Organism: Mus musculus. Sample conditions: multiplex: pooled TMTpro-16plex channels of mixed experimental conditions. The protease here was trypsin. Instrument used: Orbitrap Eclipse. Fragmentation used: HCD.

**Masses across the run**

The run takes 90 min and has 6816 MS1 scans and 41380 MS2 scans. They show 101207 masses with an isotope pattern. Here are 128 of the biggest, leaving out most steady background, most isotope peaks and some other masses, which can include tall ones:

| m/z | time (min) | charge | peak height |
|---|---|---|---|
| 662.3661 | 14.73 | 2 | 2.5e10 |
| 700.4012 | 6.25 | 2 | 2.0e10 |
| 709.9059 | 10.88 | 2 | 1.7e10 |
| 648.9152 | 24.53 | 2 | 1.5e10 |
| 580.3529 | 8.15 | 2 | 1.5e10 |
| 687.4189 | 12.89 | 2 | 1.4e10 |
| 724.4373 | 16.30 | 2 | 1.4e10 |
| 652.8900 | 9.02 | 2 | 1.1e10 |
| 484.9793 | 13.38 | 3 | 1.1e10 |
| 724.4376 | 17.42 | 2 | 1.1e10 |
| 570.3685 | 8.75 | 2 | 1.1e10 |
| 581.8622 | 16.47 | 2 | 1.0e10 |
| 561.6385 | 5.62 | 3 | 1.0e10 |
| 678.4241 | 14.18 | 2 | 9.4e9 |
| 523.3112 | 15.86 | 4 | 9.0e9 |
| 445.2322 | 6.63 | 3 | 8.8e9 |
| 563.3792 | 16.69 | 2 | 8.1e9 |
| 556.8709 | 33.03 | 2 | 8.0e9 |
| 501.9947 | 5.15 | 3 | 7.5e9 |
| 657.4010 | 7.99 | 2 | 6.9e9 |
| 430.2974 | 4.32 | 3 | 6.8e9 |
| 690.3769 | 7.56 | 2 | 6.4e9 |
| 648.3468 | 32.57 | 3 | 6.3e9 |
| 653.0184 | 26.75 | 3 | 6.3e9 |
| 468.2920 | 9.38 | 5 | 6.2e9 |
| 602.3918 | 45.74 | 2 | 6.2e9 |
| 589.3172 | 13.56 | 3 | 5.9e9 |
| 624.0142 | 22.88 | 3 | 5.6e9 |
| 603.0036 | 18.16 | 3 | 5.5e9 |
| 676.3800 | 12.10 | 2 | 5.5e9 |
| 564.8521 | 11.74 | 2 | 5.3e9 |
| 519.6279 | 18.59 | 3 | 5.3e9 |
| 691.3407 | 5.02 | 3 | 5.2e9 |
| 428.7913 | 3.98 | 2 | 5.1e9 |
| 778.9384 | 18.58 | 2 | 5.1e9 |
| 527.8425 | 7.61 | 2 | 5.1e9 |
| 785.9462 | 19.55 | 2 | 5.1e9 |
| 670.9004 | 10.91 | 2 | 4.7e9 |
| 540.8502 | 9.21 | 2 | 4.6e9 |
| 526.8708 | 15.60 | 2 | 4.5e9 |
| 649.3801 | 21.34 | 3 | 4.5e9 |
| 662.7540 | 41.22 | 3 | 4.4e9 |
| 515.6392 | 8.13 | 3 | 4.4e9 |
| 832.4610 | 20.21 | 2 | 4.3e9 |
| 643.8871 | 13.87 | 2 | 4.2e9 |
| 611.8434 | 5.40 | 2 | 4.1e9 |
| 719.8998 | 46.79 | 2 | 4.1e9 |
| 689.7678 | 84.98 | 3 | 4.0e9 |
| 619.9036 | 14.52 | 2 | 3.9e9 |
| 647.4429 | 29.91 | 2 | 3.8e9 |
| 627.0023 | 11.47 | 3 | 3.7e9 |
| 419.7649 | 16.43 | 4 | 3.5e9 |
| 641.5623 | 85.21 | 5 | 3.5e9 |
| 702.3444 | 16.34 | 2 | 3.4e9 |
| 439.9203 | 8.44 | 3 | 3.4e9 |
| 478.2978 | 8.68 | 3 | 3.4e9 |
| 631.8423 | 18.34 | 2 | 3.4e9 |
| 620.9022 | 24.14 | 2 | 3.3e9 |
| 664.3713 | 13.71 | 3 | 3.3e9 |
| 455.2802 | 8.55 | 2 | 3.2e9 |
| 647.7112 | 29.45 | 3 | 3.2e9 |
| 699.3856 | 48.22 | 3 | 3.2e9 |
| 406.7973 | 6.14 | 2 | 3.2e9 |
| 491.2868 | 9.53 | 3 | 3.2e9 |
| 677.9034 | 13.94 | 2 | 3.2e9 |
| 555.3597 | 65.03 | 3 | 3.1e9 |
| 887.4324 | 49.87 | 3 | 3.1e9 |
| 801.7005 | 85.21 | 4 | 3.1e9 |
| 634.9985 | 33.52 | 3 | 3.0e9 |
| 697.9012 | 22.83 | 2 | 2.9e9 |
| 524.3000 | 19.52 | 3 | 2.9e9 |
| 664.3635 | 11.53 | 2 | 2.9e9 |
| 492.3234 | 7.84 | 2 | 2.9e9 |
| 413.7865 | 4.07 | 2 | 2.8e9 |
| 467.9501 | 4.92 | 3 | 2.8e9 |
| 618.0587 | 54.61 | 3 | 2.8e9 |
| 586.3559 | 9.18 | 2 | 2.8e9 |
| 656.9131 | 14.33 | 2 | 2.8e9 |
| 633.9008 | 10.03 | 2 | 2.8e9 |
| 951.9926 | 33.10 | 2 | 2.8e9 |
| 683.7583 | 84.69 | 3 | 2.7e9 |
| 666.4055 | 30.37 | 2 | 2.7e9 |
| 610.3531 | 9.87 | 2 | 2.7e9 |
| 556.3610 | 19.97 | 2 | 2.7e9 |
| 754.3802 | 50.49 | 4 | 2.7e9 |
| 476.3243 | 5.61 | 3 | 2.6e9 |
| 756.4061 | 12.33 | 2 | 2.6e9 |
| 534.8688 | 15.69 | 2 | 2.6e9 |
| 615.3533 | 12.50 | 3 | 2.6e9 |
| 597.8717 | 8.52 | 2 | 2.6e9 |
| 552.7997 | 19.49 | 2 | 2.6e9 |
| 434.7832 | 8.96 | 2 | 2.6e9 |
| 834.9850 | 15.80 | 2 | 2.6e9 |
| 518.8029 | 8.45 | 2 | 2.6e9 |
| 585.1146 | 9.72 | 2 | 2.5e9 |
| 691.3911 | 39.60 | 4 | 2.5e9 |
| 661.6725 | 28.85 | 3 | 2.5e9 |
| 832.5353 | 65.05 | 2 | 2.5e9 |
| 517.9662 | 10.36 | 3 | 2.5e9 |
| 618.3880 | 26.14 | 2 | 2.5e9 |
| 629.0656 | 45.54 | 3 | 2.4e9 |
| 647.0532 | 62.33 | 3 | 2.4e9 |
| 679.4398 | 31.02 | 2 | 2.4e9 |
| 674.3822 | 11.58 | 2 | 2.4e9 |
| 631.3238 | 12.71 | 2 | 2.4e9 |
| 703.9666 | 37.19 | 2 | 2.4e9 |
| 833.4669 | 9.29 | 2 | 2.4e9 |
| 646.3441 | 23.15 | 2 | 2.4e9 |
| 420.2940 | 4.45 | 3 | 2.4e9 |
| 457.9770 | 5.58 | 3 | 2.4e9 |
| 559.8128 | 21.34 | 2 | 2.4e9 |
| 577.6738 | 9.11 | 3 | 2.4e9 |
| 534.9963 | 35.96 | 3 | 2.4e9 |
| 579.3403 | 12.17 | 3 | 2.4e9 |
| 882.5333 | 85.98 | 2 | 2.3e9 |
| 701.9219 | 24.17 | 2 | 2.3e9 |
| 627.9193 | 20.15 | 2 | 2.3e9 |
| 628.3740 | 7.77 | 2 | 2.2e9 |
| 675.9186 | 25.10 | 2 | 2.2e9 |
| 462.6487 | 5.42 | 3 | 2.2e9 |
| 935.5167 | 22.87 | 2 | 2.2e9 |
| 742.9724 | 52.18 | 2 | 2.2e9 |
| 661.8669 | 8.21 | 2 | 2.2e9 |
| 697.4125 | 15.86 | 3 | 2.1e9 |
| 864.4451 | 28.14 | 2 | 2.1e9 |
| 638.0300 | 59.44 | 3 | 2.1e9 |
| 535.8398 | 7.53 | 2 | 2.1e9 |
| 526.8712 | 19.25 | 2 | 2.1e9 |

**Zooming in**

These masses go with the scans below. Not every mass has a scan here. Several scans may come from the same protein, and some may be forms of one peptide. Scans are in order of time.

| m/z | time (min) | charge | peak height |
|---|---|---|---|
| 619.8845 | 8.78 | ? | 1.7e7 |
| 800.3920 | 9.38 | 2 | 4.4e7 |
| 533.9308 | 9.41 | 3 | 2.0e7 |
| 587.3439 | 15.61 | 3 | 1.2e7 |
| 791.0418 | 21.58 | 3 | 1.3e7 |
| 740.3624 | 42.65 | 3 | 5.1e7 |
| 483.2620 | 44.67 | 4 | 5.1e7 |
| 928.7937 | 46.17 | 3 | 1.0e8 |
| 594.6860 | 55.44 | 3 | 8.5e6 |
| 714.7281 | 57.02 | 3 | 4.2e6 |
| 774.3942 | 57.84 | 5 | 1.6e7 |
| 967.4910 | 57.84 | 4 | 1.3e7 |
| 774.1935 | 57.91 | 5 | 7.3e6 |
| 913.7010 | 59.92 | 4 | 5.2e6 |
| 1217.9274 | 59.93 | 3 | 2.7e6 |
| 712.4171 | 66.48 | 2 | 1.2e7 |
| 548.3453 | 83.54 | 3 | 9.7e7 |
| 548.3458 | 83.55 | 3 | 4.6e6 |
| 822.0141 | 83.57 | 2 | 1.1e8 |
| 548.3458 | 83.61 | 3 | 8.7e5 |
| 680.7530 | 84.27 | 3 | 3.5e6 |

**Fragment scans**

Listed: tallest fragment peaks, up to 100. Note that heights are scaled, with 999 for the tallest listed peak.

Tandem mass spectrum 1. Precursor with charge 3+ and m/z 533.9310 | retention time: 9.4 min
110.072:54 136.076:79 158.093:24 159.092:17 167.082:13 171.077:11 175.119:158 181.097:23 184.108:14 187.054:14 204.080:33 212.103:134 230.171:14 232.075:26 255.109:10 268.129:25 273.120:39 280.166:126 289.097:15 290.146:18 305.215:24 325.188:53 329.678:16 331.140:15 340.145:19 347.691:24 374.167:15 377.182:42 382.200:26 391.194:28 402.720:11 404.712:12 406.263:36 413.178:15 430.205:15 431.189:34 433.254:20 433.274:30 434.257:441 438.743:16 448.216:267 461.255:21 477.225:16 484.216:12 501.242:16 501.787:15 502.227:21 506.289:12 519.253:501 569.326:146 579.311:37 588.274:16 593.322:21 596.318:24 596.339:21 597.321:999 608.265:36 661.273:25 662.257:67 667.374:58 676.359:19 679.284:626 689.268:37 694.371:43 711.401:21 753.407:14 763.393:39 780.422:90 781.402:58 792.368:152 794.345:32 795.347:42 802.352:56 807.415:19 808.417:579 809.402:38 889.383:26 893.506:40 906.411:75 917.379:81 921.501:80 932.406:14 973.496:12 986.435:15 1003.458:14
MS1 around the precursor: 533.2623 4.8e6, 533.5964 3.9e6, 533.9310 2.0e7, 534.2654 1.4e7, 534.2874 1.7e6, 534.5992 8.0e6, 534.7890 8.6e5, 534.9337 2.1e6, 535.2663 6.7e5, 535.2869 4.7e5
Ions assigned: 175.119 (y1 +R), 290.146 (y2 +D), 391.194 (y3 +T), 448.216 (y4 +G), 519.253 (y5 +A), 679.284 (y6 +C(cam)), 340.145 (y6^2), 792.368 (y7 +I), 906.411 (y8 +N), 1003.458 (y9 +P), 434.257 (b1 +(tmtpro)-E), 597.321 (b2 +Y), 694.371 (b3 +P), 808.417 (b4 +N), 921.501 (b5 +I), 158.093 (y1-NH3), 273.120 (y2-NH3), 374.167 (y3-NH3), 430.205 (y4-H2O), 431.189 (y4-NH3), 501.242 (y5-H2O), 661.273 (y6-H2O), 662.257 (y6-NH3), 331.140 (y6-H2O^2), 889.383 (y8-NH3), 986.435 (y9-NH3), 579.311 (b2-H2O), 676.359 (b3-H2O), 406.263 (a1), 569.326 (a2), 780.422 (a4), 893.506 (a5), 184.108 (int PN-CO), 204.080 (int C(cam)A-CO), 212.103 (int PN), 232.075 (int C(cam)A), 289.097 (int C(cam)AG), 325.188 (int PNI), 136.076 (immonium Y), 305.215 (cleaved tag)
Peptide call: (tmtpro)-EYPNIC(cam)AGTDR
Match probability: 99%
Lower-ranked matches: nothing close

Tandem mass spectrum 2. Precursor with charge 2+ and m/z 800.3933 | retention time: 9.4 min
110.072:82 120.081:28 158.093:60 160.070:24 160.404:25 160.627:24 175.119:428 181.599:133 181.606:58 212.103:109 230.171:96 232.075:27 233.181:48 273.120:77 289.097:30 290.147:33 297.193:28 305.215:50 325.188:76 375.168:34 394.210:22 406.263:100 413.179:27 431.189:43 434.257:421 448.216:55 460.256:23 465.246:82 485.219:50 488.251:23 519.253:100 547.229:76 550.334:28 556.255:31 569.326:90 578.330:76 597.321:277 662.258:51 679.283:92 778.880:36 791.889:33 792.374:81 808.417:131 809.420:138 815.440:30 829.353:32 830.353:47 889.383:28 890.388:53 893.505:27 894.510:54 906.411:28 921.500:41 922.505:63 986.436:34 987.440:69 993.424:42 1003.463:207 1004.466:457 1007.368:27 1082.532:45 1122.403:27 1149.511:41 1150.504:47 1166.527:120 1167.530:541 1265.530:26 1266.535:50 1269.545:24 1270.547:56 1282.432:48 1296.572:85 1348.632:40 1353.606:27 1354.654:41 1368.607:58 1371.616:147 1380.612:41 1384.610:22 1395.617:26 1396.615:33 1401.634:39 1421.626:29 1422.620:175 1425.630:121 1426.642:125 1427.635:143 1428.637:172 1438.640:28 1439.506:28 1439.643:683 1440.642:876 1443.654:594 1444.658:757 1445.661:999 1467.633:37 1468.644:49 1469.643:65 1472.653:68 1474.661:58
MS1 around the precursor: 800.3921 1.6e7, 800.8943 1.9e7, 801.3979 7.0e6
The same neutral mass as scan 1, in a different charge state and at about the same time. Recurring here: that scan's y1, y2, y4, y5, y6, y7, y8 and y9.
Ions assigned: 175.119 (y1 +R), 290.147 (y2 +D), 448.216 (y4 +GT), 519.253 (y5 +A), 679.283 (y6 +C(cam)), 792.374 (y7 +I), 906.411 (y8 +N), 1003.463 (y9 +P), 1166.527 (y10 +Y), 434.257 (b1 +(tmtpro)-E), 597.321 (b2 +Y), 808.417 (b4 +PN), 921.500 (b5 +I), 158.093 (y1-NH3), 273.120 (y2-NH3), 431.189 (y4-NH3), 662.258 (y6-NH3), 889.383 (y8-NH3), 986.436 (y9-NH3), 1149.511 (y10-NH3), 406.263 (a1), 569.326 (a2), 893.505 (a5), 289.097 (int C(cam)AG), 325.188 (int PNI), 375.168 (int YPN), 485.219 (int PNIC(cam)), 488.251 (int YPNI), 556.255 (int PNIC(cam)A), 305.215 (cleaved tag), 1150.504 (y10-NH3 iso1)
Peptide call: (tmtpro)-EYPNIC(cam)AGTDR
Match probability: 99%
Lower-ranked matches: nothing close

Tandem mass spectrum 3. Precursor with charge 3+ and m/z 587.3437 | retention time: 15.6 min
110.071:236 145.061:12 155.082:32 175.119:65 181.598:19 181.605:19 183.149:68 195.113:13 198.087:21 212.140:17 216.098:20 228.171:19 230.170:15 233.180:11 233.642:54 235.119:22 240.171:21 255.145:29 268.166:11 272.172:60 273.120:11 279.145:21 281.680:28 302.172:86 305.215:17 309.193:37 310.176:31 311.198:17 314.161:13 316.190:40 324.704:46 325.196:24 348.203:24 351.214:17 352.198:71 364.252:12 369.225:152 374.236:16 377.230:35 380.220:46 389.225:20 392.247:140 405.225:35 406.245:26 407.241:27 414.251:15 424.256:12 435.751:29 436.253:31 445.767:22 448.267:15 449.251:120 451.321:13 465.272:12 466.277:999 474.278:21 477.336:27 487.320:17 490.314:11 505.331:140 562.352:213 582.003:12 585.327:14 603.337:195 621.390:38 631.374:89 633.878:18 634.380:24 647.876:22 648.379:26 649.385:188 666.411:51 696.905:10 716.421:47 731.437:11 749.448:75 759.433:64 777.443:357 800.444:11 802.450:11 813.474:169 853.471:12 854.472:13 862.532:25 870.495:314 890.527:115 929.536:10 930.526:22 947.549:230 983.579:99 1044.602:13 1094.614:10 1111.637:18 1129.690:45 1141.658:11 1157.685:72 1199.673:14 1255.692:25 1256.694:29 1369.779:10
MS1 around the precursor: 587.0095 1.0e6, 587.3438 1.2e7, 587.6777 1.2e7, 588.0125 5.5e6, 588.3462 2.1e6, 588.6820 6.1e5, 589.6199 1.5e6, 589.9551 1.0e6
Ions assigned: 813.474 (y8), 870.495 (y9 +G), 983.579 (y10 +I), 777.443 (b6), 890.527 (b7 +I), 947.549 (b8 +G), 759.433 (b6-H2O), 929.536 (b8-H2O), 749.448 (a6), 862.532 (a7), 305.215 (cleaved tag)
Peptide call: (tmtpro)-IGTSGGIGLEPGSVVI
Match probability: 55%
Lower-ranked matches: nothing close

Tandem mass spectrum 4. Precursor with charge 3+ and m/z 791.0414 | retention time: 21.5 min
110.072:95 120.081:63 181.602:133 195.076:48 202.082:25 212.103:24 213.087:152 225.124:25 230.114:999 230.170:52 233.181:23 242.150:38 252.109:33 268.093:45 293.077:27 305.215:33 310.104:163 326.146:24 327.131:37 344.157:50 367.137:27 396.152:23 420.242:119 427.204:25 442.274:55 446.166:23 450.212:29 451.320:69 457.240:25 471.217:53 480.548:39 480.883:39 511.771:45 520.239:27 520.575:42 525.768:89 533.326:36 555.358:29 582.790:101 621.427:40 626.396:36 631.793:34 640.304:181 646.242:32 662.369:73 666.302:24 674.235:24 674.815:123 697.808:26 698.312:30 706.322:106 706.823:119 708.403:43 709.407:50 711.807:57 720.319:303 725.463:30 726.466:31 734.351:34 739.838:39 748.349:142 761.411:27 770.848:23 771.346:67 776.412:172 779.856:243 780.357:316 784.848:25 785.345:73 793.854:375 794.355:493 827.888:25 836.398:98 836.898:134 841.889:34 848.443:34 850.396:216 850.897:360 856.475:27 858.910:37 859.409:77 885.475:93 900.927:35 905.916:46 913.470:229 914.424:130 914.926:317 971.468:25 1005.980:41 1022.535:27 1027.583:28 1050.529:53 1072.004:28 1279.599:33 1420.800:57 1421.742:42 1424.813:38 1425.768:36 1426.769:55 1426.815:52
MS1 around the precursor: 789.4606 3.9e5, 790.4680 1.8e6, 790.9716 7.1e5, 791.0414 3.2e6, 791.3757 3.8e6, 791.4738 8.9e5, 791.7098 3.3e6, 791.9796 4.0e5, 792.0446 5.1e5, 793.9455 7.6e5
Ions assigned: 230.114 (y2 +PN), 344.157 (y3 +N), 420.242 (b1 +(tmtpro)-D), 533.326 (b2 +L), 662.369 (b3 +E), 776.412 (b4 +N), 913.470 (b5 +H), 457.240 (b5^2), 1050.529 (b6 +H), 525.768 (b6^2), 582.790 (b7^2 +N), 1279.599 (b8 +D), 640.304 (b8^2), 720.319 (b9^2 +C(cam)), 793.854 (b10^2 +F), 850.396 (b11^2 +I), 914.424 (b12^2 +Q), 212.103 (y2-H2O), 213.087 (y2-NH3), 326.146 (y3-H2O), 327.131 (y3-NH3), 631.793 (b8-NH3^2), 711.807 (b9-NH3^2), 784.848 (b10-H2O^2), 785.345 (b10-NH3^2), 841.889 (b11-NH3^2), 905.916 (b12-NH3^2), 885.475 (a5), 1022.535 (a6), 202.082 (int SN), 242.150 (int IQ), 252.109 (int NH), 367.137 (int HND), 110.072 (immonium H), 120.081 (immonium F), 305.215 (cleaved tag), 794.355 (b10^2 iso1), 850.897 (b11^2 iso1)
Peptide call: (tmtpro)-DLENHHNDC(cam)FIQLSNPN
Match probability: 99%
Lower-ranked matches: nothing close

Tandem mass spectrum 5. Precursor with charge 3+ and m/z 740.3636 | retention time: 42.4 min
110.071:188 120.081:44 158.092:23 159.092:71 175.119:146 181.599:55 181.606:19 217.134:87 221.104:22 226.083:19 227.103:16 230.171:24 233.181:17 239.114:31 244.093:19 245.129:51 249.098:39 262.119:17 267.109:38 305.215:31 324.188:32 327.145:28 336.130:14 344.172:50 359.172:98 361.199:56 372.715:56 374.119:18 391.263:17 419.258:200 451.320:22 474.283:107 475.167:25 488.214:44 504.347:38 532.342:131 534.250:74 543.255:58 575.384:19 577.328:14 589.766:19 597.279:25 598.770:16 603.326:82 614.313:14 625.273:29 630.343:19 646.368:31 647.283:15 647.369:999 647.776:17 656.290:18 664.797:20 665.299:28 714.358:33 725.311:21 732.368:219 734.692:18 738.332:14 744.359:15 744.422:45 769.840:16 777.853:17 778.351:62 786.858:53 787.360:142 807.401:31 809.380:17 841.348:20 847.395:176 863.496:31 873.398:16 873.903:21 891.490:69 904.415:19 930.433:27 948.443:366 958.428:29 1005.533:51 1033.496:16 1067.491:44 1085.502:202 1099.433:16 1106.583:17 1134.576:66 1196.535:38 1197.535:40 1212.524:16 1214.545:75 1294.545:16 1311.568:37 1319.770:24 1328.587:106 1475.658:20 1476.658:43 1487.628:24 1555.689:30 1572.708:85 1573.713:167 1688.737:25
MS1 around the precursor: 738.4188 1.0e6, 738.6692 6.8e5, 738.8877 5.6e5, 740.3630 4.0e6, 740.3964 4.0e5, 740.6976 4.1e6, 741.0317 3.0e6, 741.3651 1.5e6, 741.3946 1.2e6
Ions assigned: 175.119 (y1 +R), 361.199 (y2 +W), 474.283 (y3 +L), 603.326 (y4 +E), 732.368 (y5 +E), 847.395 (y6 +D), 948.443 (y7 +T), 1085.502 (y8 +H), 543.255 (y8^2), 1214.545 (y9 +E), 1328.587 (y10 +N), 664.797 (y10^2), 1475.658 (y11 +F), 738.332 (y11^2), 1572.708 (y12 +P), 786.858 (y12^2), 419.258 (b1 +(tmtpro)-N), 532.342 (b2 +L), 647.369 (b3 +D), 744.422 (b4 +P), 891.490 (b5 +F), 1005.533 (b6 +N), 1134.576 (b7 +E), 744.359 (b10^2 +HTD), 873.398 (b12^2 +EE), 158.092 (y1-NH3), 344.172 (y2-NH3), 714.358 (y5-H2O), 930.433 (y7-H2O), 1067.491 (y8-H2O), 534.250 (y8-H2O^2), 1196.535 (y9-H2O), 598.770 (y9-H2O^2), 1311.568 (y10-NH3), 656.290 (y10-NH3^2), 1555.689 (y12-NH3), 777.853 (y12-H2O^2), 778.351 (y12-NH3^2), 630.343 (b3-NH3), 391.263 (a1), 504.347 (a2), 863.496 (a5), 1106.583 (a7), 734.692 (parent-NH3^3), 217.134 (int PF-CO), 221.104 (int HT-H2O), 226.083 (int NE-H2O), 239.114 (int HT), 244.093 (int NE), 245.129 (int PF), 249.098 (int EH-H2O), 262.119 (int FN), 267.109 (int EH), 359.172 (int PFN), 374.119 (int DEE), 475.167 (int TDEE), 488.214 (int PFNE), 625.273 (int PFNEH), 110.071 (immonium H), 120.081 (immonium F), 159.092 (immonium W), 305.215 (cleaved tag), 665.299 (y10^2 iso1), 873.903 (b12^2 iso1), 1197.535 (y9-H2O iso1)
Peptide call: (tmtpro)-NLDPFNEHTDEELWR
Match probability: 99%
Lower-ranked matches: nothing close

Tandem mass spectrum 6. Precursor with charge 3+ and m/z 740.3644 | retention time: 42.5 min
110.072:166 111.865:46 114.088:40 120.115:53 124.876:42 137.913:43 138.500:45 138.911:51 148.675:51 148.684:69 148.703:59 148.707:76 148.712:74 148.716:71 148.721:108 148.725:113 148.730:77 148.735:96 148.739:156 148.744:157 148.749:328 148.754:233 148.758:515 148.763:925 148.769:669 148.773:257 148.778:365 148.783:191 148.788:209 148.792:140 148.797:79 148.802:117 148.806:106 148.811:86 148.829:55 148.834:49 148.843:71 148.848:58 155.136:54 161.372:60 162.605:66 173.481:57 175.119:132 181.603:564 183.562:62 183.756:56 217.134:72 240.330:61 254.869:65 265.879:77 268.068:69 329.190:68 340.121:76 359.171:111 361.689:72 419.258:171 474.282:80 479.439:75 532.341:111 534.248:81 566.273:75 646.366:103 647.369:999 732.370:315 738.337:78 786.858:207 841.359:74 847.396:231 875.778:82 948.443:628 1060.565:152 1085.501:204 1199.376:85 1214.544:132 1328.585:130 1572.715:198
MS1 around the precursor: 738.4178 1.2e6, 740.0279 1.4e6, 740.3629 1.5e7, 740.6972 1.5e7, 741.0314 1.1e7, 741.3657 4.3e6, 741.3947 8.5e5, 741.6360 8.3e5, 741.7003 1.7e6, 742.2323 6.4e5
Same precursor as scan 5 and at about the same time. The peaks in common include that scan's y6, y7, y8, y9, y10, y11^2, y12 and y12^2.
Ions assigned: 175.119 (y1 +R), 474.282 (y3 +LW), 732.370 (y5 +EE), 847.396 (y6 +D), 948.443 (y7 +T), 1085.501 (y8 +H), 1214.544 (y9 +E), 1328.585 (y10 +N), 738.337 (y11^2 +F), 1572.715 (y12 +P), 786.858 (y12^2), 419.258 (b1 +(tmtpro)-N), 532.341 (b2 +L), 647.369 (b3 +D), 534.248 (y8-H2O^2), 359.171 (int PFN), 110.072 (immonium H)
Peptide call: (tmtpro)-NLDPFNEHTDEELWR
Match probability: 99%
Lower-ranked matches: nothing close

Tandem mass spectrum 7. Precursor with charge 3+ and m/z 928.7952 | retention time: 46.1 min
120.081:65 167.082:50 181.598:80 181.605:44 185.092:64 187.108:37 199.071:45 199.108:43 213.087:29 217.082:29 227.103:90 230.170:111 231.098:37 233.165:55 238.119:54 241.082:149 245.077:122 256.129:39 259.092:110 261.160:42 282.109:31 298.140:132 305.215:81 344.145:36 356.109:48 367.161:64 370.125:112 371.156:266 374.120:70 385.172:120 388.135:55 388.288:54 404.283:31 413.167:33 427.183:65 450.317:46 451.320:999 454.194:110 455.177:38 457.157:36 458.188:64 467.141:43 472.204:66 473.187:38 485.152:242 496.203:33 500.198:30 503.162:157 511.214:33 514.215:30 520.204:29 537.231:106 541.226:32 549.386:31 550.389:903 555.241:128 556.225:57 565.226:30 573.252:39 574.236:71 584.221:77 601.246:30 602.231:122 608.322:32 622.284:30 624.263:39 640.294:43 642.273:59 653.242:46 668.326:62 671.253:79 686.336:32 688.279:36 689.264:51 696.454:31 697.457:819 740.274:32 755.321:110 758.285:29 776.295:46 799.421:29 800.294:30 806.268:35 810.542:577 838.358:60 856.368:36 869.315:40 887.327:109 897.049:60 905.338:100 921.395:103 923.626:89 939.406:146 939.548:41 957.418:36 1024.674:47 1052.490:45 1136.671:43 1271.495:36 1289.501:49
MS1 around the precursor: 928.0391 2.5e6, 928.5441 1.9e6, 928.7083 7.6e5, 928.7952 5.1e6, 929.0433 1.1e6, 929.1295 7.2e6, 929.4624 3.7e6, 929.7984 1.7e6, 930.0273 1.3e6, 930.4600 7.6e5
Ions assigned: 451.320 (y1 +K(tmtpro)), 550.389 (y2 +V), 697.457 (y3 +F), 810.542 (y4 +L), 923.626 (y5 +I), 1024.674 (y6 +T), 259.092 (b2 +EE), 388.135 (b3 +E), 503.162 (b4 +D), 602.231 (b5 +V), 689.264 (b6 +S), 776.295 (b7 +S), 905.338 (b8 +E), 1289.501 (b12), 241.082 (b2-H2O), 370.125 (b3-H2O), 485.152 (b4-H2O), 584.221 (b5-H2O), 671.253 (b6-H2O), 758.285 (b7-H2O), 887.327 (b8-H2O), 1271.495 (b12-H2O), 231.098 (a2), 574.236 (a5), 167.082 (int SP-H2O), 185.092 (int SP), 187.108 (int VS), 199.071 (int SE-H2O), 199.108 (int EP-CO), 217.082 (int SE), 227.103 (int EP), 233.165 (int LF-CO), 238.119 (int ASP-H2O), 245.077 (int ED), 256.129 (int ASP), 261.160 (int LF), 298.140 (int PEA), 344.145 (int EDV), 356.109 (int EED-H2O), 371.156 (int PSAD), 374.120 (int EED), 385.172 (int PEAS), 427.183 (int EPEA), 472.204 (int PSADT), 473.187 (int EEDV), 573.252 (int PSADTT), 120.081 (immonium F), 305.215 (cleaved tag)
Peptide call: EEEDVSSEPEASPSADTTILFVK(tmtpro)
Match probability: 99%
Lower-ranked matches: nothing close

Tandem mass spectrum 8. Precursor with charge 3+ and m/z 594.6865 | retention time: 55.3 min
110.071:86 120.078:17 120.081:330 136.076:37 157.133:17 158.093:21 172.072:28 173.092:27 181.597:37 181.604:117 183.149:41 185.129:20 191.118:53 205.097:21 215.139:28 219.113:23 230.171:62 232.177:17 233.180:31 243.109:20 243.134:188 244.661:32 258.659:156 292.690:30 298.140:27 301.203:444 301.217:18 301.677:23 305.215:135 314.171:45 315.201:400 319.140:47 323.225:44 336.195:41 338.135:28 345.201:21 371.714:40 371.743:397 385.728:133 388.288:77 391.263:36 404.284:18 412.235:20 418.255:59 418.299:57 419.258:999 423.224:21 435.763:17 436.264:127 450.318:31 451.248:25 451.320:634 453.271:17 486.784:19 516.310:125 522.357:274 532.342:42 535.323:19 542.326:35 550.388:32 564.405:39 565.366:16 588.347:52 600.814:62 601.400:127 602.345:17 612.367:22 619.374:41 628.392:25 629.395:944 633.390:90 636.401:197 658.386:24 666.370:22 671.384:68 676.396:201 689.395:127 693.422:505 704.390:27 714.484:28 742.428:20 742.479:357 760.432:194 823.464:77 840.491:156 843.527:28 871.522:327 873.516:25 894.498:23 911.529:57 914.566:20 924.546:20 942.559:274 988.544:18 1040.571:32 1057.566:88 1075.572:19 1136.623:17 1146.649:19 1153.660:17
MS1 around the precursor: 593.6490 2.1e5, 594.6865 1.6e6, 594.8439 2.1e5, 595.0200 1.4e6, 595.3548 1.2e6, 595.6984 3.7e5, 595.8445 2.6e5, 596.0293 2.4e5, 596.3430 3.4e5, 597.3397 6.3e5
Ions assigned: none made
Peptide call: unassigned

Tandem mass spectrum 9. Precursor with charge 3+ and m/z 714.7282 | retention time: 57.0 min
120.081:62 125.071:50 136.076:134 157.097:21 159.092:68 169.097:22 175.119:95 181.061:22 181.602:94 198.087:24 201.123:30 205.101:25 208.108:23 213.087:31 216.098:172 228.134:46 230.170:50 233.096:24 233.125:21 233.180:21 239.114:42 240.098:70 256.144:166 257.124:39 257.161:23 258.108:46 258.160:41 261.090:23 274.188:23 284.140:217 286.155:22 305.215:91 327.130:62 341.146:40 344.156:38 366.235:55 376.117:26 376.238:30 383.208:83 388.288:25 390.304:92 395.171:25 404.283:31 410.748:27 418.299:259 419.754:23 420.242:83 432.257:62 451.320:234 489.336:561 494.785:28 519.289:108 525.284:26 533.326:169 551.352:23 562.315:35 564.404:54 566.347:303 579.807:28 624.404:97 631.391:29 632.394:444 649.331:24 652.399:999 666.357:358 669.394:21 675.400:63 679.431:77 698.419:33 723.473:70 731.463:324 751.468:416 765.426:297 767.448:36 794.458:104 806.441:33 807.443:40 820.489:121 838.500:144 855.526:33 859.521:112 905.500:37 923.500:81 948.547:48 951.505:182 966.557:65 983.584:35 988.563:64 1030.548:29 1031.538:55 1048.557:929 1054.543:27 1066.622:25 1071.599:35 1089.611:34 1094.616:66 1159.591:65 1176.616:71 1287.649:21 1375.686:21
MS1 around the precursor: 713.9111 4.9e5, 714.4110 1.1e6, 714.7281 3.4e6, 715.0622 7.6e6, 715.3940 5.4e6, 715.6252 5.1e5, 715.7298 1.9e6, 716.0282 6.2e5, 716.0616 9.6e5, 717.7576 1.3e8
Ions assigned: 175.119 (y1 +R), 274.188 (y2 +V), 432.257 (y4 +GT), 519.289 (y5 +S), 666.357 (y6 +F), 765.426 (y7 +V), 951.505 (y8 +W), 1048.557 (y9 +P), 1176.616 (y10 +Q), 418.299 (b1 +(tmtpro)-I), 489.336 (b2 +A), 652.399 (b3 +Y), 751.468 (b4 +V), 838.500 (b5 +S), 966.557 (b6 +Q), 1094.616 (b7 +Q), 257.161 (y2-NH3), 649.331 (y6-NH3), 1030.548 (y9-H2O), 1031.538 (y9-NH3), 1159.591 (y10-NH3), 579.807 (y10-H2O^2), 1287.649 (y11-NH3), 820.489 (b5-H2O), 948.547 (b6-H2O), 390.304 (a1), 624.404 (a3), 723.473 (a4), 1066.622 (a7), 198.087 (int SQ-H2O), 201.123 (int TV), 216.098 (int SQ), 256.144 (int PW-CO), 257.124 (int QQ), 258.160 (int WV-CO), 284.140 (int PW), 286.155 (int WV), 344.156 (int SQQ), 383.208 (int PWV), 120.081 (immonium F), 136.076 (immonium Y), 159.092 (immonium W), 305.215 (cleaved tag)
Peptide call: (tmtpro)-IAYVSQQPWVFSGTVR
Match probability: 99%
Lower-ranked matches: nothing close

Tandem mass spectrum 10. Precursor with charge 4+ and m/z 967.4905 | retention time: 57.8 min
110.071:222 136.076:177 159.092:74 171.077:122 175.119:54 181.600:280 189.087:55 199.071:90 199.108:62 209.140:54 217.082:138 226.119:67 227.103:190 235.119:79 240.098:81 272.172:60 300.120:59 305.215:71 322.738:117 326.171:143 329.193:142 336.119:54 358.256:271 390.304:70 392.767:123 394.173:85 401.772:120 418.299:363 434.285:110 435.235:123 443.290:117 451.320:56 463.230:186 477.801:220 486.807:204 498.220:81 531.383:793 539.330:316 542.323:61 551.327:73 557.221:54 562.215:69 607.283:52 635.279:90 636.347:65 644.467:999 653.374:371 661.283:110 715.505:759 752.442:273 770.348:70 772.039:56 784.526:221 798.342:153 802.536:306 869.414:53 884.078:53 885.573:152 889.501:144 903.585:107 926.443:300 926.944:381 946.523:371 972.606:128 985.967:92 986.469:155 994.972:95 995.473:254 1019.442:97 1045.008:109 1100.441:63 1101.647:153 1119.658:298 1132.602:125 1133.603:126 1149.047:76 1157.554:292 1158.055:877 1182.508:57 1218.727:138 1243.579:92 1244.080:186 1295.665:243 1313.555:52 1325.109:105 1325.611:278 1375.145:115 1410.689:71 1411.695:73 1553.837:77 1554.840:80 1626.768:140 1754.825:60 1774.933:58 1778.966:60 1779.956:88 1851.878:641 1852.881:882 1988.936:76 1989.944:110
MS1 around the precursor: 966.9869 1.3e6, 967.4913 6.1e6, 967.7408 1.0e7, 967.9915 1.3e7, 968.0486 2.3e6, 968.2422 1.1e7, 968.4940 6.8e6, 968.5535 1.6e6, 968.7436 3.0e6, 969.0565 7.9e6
Ions assigned: 175.119 (y1 +R), 272.172 (y2 +P), 329.193 (y3 +G), 539.330 (y5 +PI), 653.374 (y6 +N), 752.442 (y7 +V), 889.501 (y8 +H), 946.523 (y9 +G), 1132.602 (y10 +W), 1295.665 (y11 +Y), 1410.689 (y12 +D), 1626.768 (y14 +SE), 1754.825 (y15 +Q), 1851.878 (y16 +P), 926.443 (y16^2), 1988.936 (y17 +H), 994.972 (y17^2), 1157.554 (y20^2 +PEV), 772.039 (y20^3), 1243.579 (y22^2 +GD), 1325.109 (y23^2 +Y), 418.299 (b1 +(tmtpro)-L), 531.383 (b2 +L), 644.467 (b3 +L), 715.505 (b4 +A), 802.536 (b5 +S), 903.585 (b6 +T), 1119.658 (b8 +SE), 1218.727 (b9 +V), 1553.837 (b12 +YGD), 636.347 (y6-NH3), 985.967 (y17-H2O^2), 1149.047 (y20-NH3^2), 784.526 (b5-H2O), 885.573 (b6-H2O), 972.606 (b7-H2O), 1101.647 (b8-H2O), 390.304 (a1), 171.077 (int ST-H2O), 189.087 (int ST), 199.071 (int SE-H2O), 199.108 (int PE-CO), 217.082 (int SE), 226.119 (int PQ), 227.103 (int PE), 235.119 (int HP), 326.171 (int PEV), 336.119 (int YGD), 463.230 (int PEVH), 557.221 (int PQSED), 110.071 (immonium H), 136.076 (immonium Y), 159.092 (immonium W), 305.215 (cleaved tag), 926.944 (y16^2 iso1), 986.469 (y17-H2O^2 iso1), 1133.603 (y10 iso1), 1244.080 (y22^2 iso1), 1325.611 (y23^2 iso1), 1411.695 (y12 iso1), 1554.840 (b12 iso1), 1852.881 (y16 iso1), 1989.944 (y17 iso1)
Peptide call: (tmtpro)-LLLASTSEVYGDPEVHPQSEDYWGHVNPIGPR
Match probability: 99%
Lower-ranked matches: nothing close

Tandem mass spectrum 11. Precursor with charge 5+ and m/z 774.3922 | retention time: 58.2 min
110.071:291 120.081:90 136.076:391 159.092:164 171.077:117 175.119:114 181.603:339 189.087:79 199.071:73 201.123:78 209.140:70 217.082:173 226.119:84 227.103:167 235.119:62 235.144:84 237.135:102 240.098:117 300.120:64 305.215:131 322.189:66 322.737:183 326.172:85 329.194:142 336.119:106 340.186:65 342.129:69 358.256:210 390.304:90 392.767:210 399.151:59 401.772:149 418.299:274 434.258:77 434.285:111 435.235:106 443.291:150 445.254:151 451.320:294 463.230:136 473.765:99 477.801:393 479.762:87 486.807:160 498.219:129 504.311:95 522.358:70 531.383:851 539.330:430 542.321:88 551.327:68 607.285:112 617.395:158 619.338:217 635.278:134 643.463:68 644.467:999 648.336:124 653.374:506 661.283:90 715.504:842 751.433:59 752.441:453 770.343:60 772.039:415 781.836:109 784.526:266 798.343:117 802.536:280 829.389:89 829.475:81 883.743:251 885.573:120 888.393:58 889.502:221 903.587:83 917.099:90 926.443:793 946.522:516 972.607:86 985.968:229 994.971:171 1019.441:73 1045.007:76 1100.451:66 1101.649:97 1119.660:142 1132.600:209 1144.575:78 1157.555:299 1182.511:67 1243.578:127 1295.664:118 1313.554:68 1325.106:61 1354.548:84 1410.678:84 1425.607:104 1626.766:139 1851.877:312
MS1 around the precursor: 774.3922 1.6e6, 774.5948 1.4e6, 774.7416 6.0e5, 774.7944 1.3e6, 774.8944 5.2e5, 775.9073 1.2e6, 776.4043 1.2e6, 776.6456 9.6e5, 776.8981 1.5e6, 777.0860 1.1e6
Ions assigned: 175.119 (y1 +R), 329.194 (y3 +GP), 539.330 (y5 +PI), 653.374 (y6 +N), 752.441 (y7 +V), 889.502 (y8 +H), 445.254 (y8^2), 946.522 (y9 +G), 473.765 (y9^2), 1132.600 (y10 +W), 1295.664 (y11 +Y), 648.336 (y11^2), 1626.766 (y14 +SED), 1851.877 (y16 +PQ), 926.443 (y16^2), 994.971 (y17^2 +H), 1157.555 (y20^2 +PEV), 772.039 (y20^3), 1243.578 (y22^2 +GD), 829.389 (y22^3), 1325.106 (y23^2 +Y), 883.743 (y23^3), 418.299 (b1 +(tmtpro)-L), 531.383 (b2 +L), 644.467 (b3 +L), 715.504 (b4 +A), 802.536 (b5 +S), 903.587 (b6 +T), 1119.660 (b8 +SE), 985.968 (y17-H2O^2), 784.526 (b5-H2O), 885.573 (b6-H2O), 972.607 (b7-H2O), 1101.649 (b8-H2O), 390.304 (a1), 171.077 (int ST-H2O), 189.087 (int ST), 199.071 (int SE-H2O), 209.140 (int VH-CO), 217.082 (int SE), 226.119 (int PQ), 227.103 (int PE), 235.119 (int HP), 237.135 (int VH), 326.172 (int PEV), 336.119 (int YGD), 342.129 (int DPE), 399.151 (int GDPE), 463.230 (int PEVH), 110.071 (immonium H), 136.076 (immonium Y), 159.092 (immonium W), 305.215 (cleaved tag)
Peptide call: (tmtpro)-LLLASTSEVYGDPEVHPQSEDYWGHVNPIGPR picked at isotope +1
Match probability: 99%
Lower-ranked matches: nothing close

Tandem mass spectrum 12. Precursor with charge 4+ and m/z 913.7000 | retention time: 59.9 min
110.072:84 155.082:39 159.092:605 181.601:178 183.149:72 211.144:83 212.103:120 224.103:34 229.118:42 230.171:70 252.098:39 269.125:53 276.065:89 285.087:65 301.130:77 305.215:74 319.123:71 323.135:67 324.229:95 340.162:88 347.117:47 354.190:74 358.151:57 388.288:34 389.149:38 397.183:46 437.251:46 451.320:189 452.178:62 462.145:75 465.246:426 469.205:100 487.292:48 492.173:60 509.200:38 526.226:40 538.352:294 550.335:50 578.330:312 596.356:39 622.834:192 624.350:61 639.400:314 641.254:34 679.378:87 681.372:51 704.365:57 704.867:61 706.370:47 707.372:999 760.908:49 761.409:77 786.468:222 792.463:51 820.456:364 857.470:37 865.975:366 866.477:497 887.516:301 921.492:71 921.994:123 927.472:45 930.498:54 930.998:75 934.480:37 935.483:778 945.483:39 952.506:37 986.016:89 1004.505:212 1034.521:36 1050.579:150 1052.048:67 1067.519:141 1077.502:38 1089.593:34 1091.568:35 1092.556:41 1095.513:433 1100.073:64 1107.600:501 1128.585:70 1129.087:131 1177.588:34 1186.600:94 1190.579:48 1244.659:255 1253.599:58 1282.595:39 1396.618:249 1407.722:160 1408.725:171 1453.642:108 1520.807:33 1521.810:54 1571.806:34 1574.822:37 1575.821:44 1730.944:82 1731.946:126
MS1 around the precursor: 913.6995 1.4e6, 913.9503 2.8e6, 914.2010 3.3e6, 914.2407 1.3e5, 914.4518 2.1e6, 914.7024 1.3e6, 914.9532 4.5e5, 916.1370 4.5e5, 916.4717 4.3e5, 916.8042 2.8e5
Ions assigned: 451.320 (y1 +K(tmtpro)), 538.352 (y2 +S), 639.400 (y3 +T), 786.468 (y4 +F), 887.516 (y5 +T), 1050.579 (y6 +Y), 1107.600 (y7 +G), 1244.659 (y8 +H), 622.834 (y8^2), 1407.722 (y9 +Y), 704.365 (y9^2), 1520.807 (y10 +I), 760.908 (y10^2), 1730.944 (y12 +PI), 865.975 (y12^2), 930.498 (y13^2 +E), 1100.073 (y16^2 +PNQ), 1128.585 (y17^2 +G), 465.246 (b1 +(tmtpro)-C(cam)), 578.330 (b2 +L), 707.372 (b3 +E), 820.456 (b4 +L), 935.483 (b5 +D), 1095.513 (b6 +C(cam)), 1396.618 (b8 +WD), 1453.642 (b9 +G), 1089.593 (y7-H2O), 857.470 (y12-NH3^2), 921.492 (y13-H2O^2), 986.016 (y14-NH3^2), 1091.568 (y16-NH3^2), 1177.588 (y18-NH3^2), 1077.502 (b6-H2O), 437.251 (a1), 550.335 (a2), 679.378 (a3), 792.463 (a4), 1067.519 (a6), 155.082 (int GP), 183.149 (int PI-CO), 211.144 (int PI), 212.103 (int PN), 229.118 (int LD), 269.125 (int GPN), 276.065 (int DC(cam)), 301.130 (int YH), 319.123 (int C(cam)W-CO), 324.229 (int PII), 340.162 (int PNQ), 347.117 (int C(cam)W), 358.151 (int YHG), 389.149 (int LDC(cam)), 397.183 (int GPNQ), 462.145 (int DC(cam)W), 469.205 (int PNQE), 487.292 (int PIIY), 624.350 (int PIIYH), 681.372 (int PIIYHG), 110.072 (immonium H), 159.092 (immonium W), 305.215 (cleaved tag), 704.867 (y9^2 iso1), 761.409 (y10^2 iso1), 866.477 (y12^2 iso1), 921.994 (y13-H2O^2 iso1), 930.998 (y13^2 iso1), 1129.087 (y17^2 iso1), 1408.725 (y9 iso1), 1521.810 (y10 iso1), 1731.946 (y12 iso1)
Peptide call: (tmtpro)-C(cam)LELDC(cam)WDGPNQEPIIYHGYTFTSK(tmtpro)
Match probability: 99%
Lower-ranked matches: nothing close

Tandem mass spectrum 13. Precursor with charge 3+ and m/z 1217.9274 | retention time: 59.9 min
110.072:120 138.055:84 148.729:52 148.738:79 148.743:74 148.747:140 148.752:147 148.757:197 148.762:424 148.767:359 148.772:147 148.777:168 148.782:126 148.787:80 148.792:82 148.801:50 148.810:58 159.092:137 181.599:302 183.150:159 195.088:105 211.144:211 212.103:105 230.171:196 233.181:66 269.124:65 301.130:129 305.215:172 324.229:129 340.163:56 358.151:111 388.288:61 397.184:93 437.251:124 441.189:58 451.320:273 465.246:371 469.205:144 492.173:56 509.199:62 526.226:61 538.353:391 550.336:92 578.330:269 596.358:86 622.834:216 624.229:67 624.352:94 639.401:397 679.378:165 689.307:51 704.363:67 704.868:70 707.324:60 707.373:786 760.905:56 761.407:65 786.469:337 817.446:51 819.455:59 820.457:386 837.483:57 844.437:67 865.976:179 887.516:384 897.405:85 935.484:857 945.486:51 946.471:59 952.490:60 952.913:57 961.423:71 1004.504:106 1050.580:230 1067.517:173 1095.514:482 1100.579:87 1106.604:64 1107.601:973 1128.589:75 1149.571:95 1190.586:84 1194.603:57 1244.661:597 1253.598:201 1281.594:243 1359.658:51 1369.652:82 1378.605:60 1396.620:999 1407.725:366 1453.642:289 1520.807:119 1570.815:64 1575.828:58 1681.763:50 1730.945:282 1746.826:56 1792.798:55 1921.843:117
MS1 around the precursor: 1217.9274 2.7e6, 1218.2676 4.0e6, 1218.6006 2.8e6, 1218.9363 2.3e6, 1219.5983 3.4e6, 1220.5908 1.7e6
The same neutral mass as scan 12, at another charge and at about the same time. Shared peaks include scan 12's y8^2, y9, y9^2, y10, y10^2, y12, y12^2 and y17^2.
Ions assigned: 451.320 (y1 +K(tmtpro)), 538.353 (y2 +S), 639.401 (y3 +T), 786.469 (y4 +F), 887.516 (y5 +T), 1050.580 (y6 +Y), 1107.601 (y7 +G), 1244.661 (y8 +H), 622.834 (y8^2), 1407.725 (y9 +Y), 704.363 (y9^2), 1520.807 (y10 +I), 760.905 (y10^2), 817.446 (y11^2 +I), 1730.945 (y12 +P), 865.976 (y12^2), 1128.589 (y17^2), 465.246 (b1 +(tmtpro)-C(cam)), 578.330 (b2 +L), 707.373 (b3 +E), 820.457 (b4 +L), 935.484 (b5 +D), 1095.514 (b6 +C(cam)), 1281.594 (b7 +W), 1396.620 (b8 +D), 1453.642 (b9 +G), 1792.798 (b12 +PNQ), 1921.843 (b13 +E), 1378.605 (b8-H2O), 437.251 (a1), 550.336 (a2), 679.378 (a3), 1067.517 (a6), 1253.598 (a7), 183.150 (int PI-CO), 195.088 (int HG), 211.144 (int PI), 212.103 (int PN), 269.124 (int GPN), 301.130 (int YH), 324.229 (int PII), 340.163 (int PNQ), 358.151 (int YHG), 397.184 (int GPNQ), 469.205 (int PNQE), 624.352 (int PIIYH), 110.072 (immonium H), 159.092 (immonium W), 305.215 (cleaved tag), 704.868 (y9^2 iso1), 761.407 (y10^2 iso1)
Peptide call: (tmtpro)-C(cam)LELDC(cam)WDGPNQEPIIYHGYTFTSK(tmtpro)
Match probability: 99%
Lower-ranked matches: nothing close

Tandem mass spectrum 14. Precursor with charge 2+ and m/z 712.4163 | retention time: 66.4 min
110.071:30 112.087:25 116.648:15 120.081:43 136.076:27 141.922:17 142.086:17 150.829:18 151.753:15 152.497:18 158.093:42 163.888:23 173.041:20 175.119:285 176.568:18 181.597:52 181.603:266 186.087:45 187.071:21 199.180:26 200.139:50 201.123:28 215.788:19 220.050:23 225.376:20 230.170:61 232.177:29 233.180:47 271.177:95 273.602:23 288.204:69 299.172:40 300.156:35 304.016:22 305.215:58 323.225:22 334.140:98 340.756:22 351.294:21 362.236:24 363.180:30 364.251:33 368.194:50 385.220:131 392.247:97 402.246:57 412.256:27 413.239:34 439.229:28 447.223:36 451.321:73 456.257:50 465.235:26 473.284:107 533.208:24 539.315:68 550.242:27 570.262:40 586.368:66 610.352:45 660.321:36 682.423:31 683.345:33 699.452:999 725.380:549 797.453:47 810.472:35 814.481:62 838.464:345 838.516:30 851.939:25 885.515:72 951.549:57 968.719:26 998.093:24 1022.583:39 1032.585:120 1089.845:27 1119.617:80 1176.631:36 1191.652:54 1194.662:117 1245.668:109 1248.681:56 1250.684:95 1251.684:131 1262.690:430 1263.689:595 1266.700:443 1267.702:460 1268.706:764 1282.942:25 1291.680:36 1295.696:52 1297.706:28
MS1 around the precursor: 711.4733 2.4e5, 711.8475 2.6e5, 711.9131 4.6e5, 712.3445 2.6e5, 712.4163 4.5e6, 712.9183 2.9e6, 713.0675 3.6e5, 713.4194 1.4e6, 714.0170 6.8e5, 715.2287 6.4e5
Ions assigned: 175.119 (y1 +R), 288.204 (y2 +L), 402.246 (y3 +N), 473.284 (y4 +A), 586.368 (y5 +I), 699.452 (y6 +L), 814.481 (y7 +D), 885.515 (y8 +A), 1032.585 (y9 +F), 392.247 (b1 +(tmtpro)-S), 539.315 (b2 +F), 610.352 (b3 +A), 725.380 (b4 +D), 838.464 (b5 +L), 951.549 (b6 +I), 1022.583 (b7 +A), 158.093 (y1-NH3), 271.177 (y2-NH3), 385.220 (y3-NH3), 456.257 (y4-NH3), 682.423 (y6-NH3), 797.453 (y7-NH3), 364.251 (a1), 810.472 (a5), 186.087 (int AN), 187.071 (int AD), 299.172 (int IAN), 300.156 (int ADL), 334.140 (int FAD), 412.256 (int LIAN), 413.239 (int ADLI), 447.223 (int FADL), 112.087 (immonium R-NH3), 120.081 (immonium F), 305.215 (cleaved tag)
Peptide call: (tmtpro)-SFADLIANLR
Match probability: 99%
Lower-ranked matches: nothing close

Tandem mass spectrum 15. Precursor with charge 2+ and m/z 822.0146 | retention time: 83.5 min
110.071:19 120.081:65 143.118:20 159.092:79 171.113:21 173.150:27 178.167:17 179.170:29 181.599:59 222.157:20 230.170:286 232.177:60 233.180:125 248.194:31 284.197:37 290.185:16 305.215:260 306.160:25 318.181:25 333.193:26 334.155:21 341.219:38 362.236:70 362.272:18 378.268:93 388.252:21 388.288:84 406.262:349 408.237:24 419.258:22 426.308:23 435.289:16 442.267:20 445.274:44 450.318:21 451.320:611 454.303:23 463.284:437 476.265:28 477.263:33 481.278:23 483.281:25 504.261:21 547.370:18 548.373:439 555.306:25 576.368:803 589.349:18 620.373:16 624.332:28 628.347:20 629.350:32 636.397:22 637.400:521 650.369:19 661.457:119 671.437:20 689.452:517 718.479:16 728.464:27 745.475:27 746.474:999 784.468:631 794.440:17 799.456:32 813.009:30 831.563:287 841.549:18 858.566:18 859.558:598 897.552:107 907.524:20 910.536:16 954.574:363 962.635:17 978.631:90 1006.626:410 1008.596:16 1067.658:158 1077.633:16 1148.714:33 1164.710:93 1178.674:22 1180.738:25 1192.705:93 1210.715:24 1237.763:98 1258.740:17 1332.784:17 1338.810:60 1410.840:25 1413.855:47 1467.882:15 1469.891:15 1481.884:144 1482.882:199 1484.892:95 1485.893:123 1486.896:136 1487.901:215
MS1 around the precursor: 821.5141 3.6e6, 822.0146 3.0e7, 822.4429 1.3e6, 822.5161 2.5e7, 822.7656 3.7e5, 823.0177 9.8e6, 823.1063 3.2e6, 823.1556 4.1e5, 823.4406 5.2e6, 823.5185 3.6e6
Ions assigned: 451.320 (y1 +K(tmtpro)), 637.400 (y2 +W), 784.468 (y3 +F), 897.552 (y4 +I), 954.574 (y5 +G), 1067.658 (y6 +L), 1180.738 (y7 +L), 1237.763 (y8 +G), 406.262 (b1 +(tmtpro)-T), 463.284 (b2 +G), 576.368 (b3 +L), 689.452 (b4 +L), 746.474 (b5 +G), 859.558 (b6 +I), 1006.626 (b7 +F), 1192.705 (b8 +W), 620.373 (y2-NH3), 445.274 (b2-H2O), 671.437 (b4-H2O), 728.464 (b5-H2O), 841.549 (b6-H2O), 378.268 (a1), 435.289 (a2), 548.373 (a3), 661.457 (a4), 718.479 (a5), 831.563 (a6), 978.631 (a7), 1164.710 (a8), 813.009 (parent-H2O^2), 143.118 (int GL-CO), 171.113 (int GL), 284.197 (int GLL), 306.160 (int FW-CO), 318.181 (int GIF), 334.155 (int FW), 341.219 (int GLLG), 504.261 (int GIFW), 120.081 (immonium F), 159.092 (immonium W), 305.215 (cleaved tag)
Peptide call: (tmtpro)-TGLLGIFWK(tmtpro)
Match probability: 99%
Lower-ranked matches: nothing close

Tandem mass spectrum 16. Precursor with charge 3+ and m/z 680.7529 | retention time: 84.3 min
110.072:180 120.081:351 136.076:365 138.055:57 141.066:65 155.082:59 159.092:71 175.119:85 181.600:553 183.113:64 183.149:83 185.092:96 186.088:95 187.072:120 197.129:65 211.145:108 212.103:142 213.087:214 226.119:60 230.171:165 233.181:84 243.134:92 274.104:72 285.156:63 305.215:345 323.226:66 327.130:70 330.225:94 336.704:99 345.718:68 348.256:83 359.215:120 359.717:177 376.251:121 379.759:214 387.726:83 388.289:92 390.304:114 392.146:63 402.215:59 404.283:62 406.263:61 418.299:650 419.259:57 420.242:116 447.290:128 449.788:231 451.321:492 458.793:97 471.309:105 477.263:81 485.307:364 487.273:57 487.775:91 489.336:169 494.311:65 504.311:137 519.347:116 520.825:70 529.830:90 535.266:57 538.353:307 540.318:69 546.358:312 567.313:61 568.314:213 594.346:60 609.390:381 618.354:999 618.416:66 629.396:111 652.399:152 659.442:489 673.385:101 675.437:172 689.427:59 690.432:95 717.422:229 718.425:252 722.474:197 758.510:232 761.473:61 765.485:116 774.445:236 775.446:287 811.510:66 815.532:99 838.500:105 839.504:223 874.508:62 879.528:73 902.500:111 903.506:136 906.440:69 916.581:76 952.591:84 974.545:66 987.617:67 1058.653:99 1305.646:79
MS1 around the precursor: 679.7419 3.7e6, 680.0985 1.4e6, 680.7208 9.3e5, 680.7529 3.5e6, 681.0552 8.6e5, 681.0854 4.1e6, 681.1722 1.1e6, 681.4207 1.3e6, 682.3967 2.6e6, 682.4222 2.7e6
Ions assigned: 451.321 (y1 +K(tmtpro)), 538.353 (y2 +S), 609.390 (y3 +A), 722.474 (y4 +L), 418.299 (b1 +(tmtpro)-L), 546.358 (b2 +Q), 659.442 (b3 +L), 758.510 (b4 +V), 815.532 (b5 +G), 916.581 (b6 +T), 987.617 (b7 +A), 1058.653 (b8 +A), 390.304 (a1), 305.215 (cleaved tag)
Peptide call: (tmtpro)-LQLVGTAAM(ox)LLASK(tmtpro)
Match probability: 99%
Lower-ranked matches: nothing close

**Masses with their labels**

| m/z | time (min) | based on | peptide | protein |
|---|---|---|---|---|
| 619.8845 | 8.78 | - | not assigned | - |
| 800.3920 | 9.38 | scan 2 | (tmtpro)-EYPNIC(cam)AGTDR | Upp1 |
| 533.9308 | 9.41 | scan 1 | (tmtpro)-EYPNIC(cam)AGTDR | Upp1 |
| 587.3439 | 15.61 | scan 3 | (tmtpro)-IGTSGGIGLEPGSVVI (uncertain) | Upp1, if the peptide is right |
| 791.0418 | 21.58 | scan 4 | (tmtpro)-DLENHHNDC(cam)FIQLSNPN | Upp1 |
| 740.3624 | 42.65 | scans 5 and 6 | (tmtpro)-NLDPFNEHTDEELWR | Abcc4 |
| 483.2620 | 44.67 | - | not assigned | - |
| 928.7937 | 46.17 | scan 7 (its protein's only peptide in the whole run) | EEEDVSSEPEASPSADTTILFVK(tmtpro) | Ssr1 (rests on one peptide) |
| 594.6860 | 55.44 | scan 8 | not assigned | - |
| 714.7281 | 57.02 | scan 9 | (tmtpro)-IAYVSQQPWVFSGTVR | Abcc4 |
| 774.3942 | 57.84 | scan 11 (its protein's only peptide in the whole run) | (tmtpro)-LLLASTSEVYGDPEVHPQSEDYWGHVNPIGPR picked at isotope +1 | Uxs1 (rests on one peptide) |
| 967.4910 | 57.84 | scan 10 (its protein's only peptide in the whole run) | (tmtpro)-LLLASTSEVYGDPEVHPQSEDYWGHVNPIGPR | Uxs1 (rests on one peptide) |
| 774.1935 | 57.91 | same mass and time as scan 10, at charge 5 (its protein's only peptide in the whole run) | (tmtpro)-LLLASTSEVYGDPEVHPQSEDYWGHVNPIGPR | Uxs1 (rests on one peptide) |
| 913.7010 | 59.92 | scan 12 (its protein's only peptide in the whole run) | (tmtpro)-C(cam)LELDC(cam)WDGPNQEPIIYHGYTFTSK(tmtpro) | Plcd1 (rests on one peptide) |
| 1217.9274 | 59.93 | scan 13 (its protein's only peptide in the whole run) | (tmtpro)-C(cam)LELDC(cam)WDGPNQEPIIYHGYTFTSK(tmtpro) | Plcd1 (rests on one peptide) |
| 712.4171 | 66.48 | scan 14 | (tmtpro)-SFADLIANLR | Abcc4 |
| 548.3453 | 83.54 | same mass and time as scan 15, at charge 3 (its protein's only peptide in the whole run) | (tmtpro)-TGLLGIFWK(tmtpro) | Tmem167a (rests on one peptide) |
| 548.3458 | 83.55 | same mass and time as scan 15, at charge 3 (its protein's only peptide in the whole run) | (tmtpro)-TGLLGIFWK(tmtpro) | Tmem167a (rests on one peptide) |
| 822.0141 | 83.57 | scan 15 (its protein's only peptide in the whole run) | (tmtpro)-TGLLGIFWK(tmtpro) | Tmem167a (rests on one peptide) |
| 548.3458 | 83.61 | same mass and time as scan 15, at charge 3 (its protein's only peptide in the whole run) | (tmtpro)-TGLLGIFWK(tmtpro) | Tmem167a (rests on one peptide) |
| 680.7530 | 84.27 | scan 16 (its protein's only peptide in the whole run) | (tmtpro)-LQLVGTAAM(ox)LLASK(tmtpro) | Ccna2 (rests on one peptide) |

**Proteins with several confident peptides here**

- Scans 1, 2 and 4: 2 peptides of Uridine phosphorylase 1 (Upp1, P52624). These scans cover residues 10-26 and 85-95 of its 311 residues. Scan 3 may belong here too.
- Scans 5, 6, 9 and 14: 3 peptides of ATP-binding cassette sub-family C member 4 (Abcc4, E9Q236). These scans cover residues 294-303, 475-490 and 1134-1148 of its 1325 residues.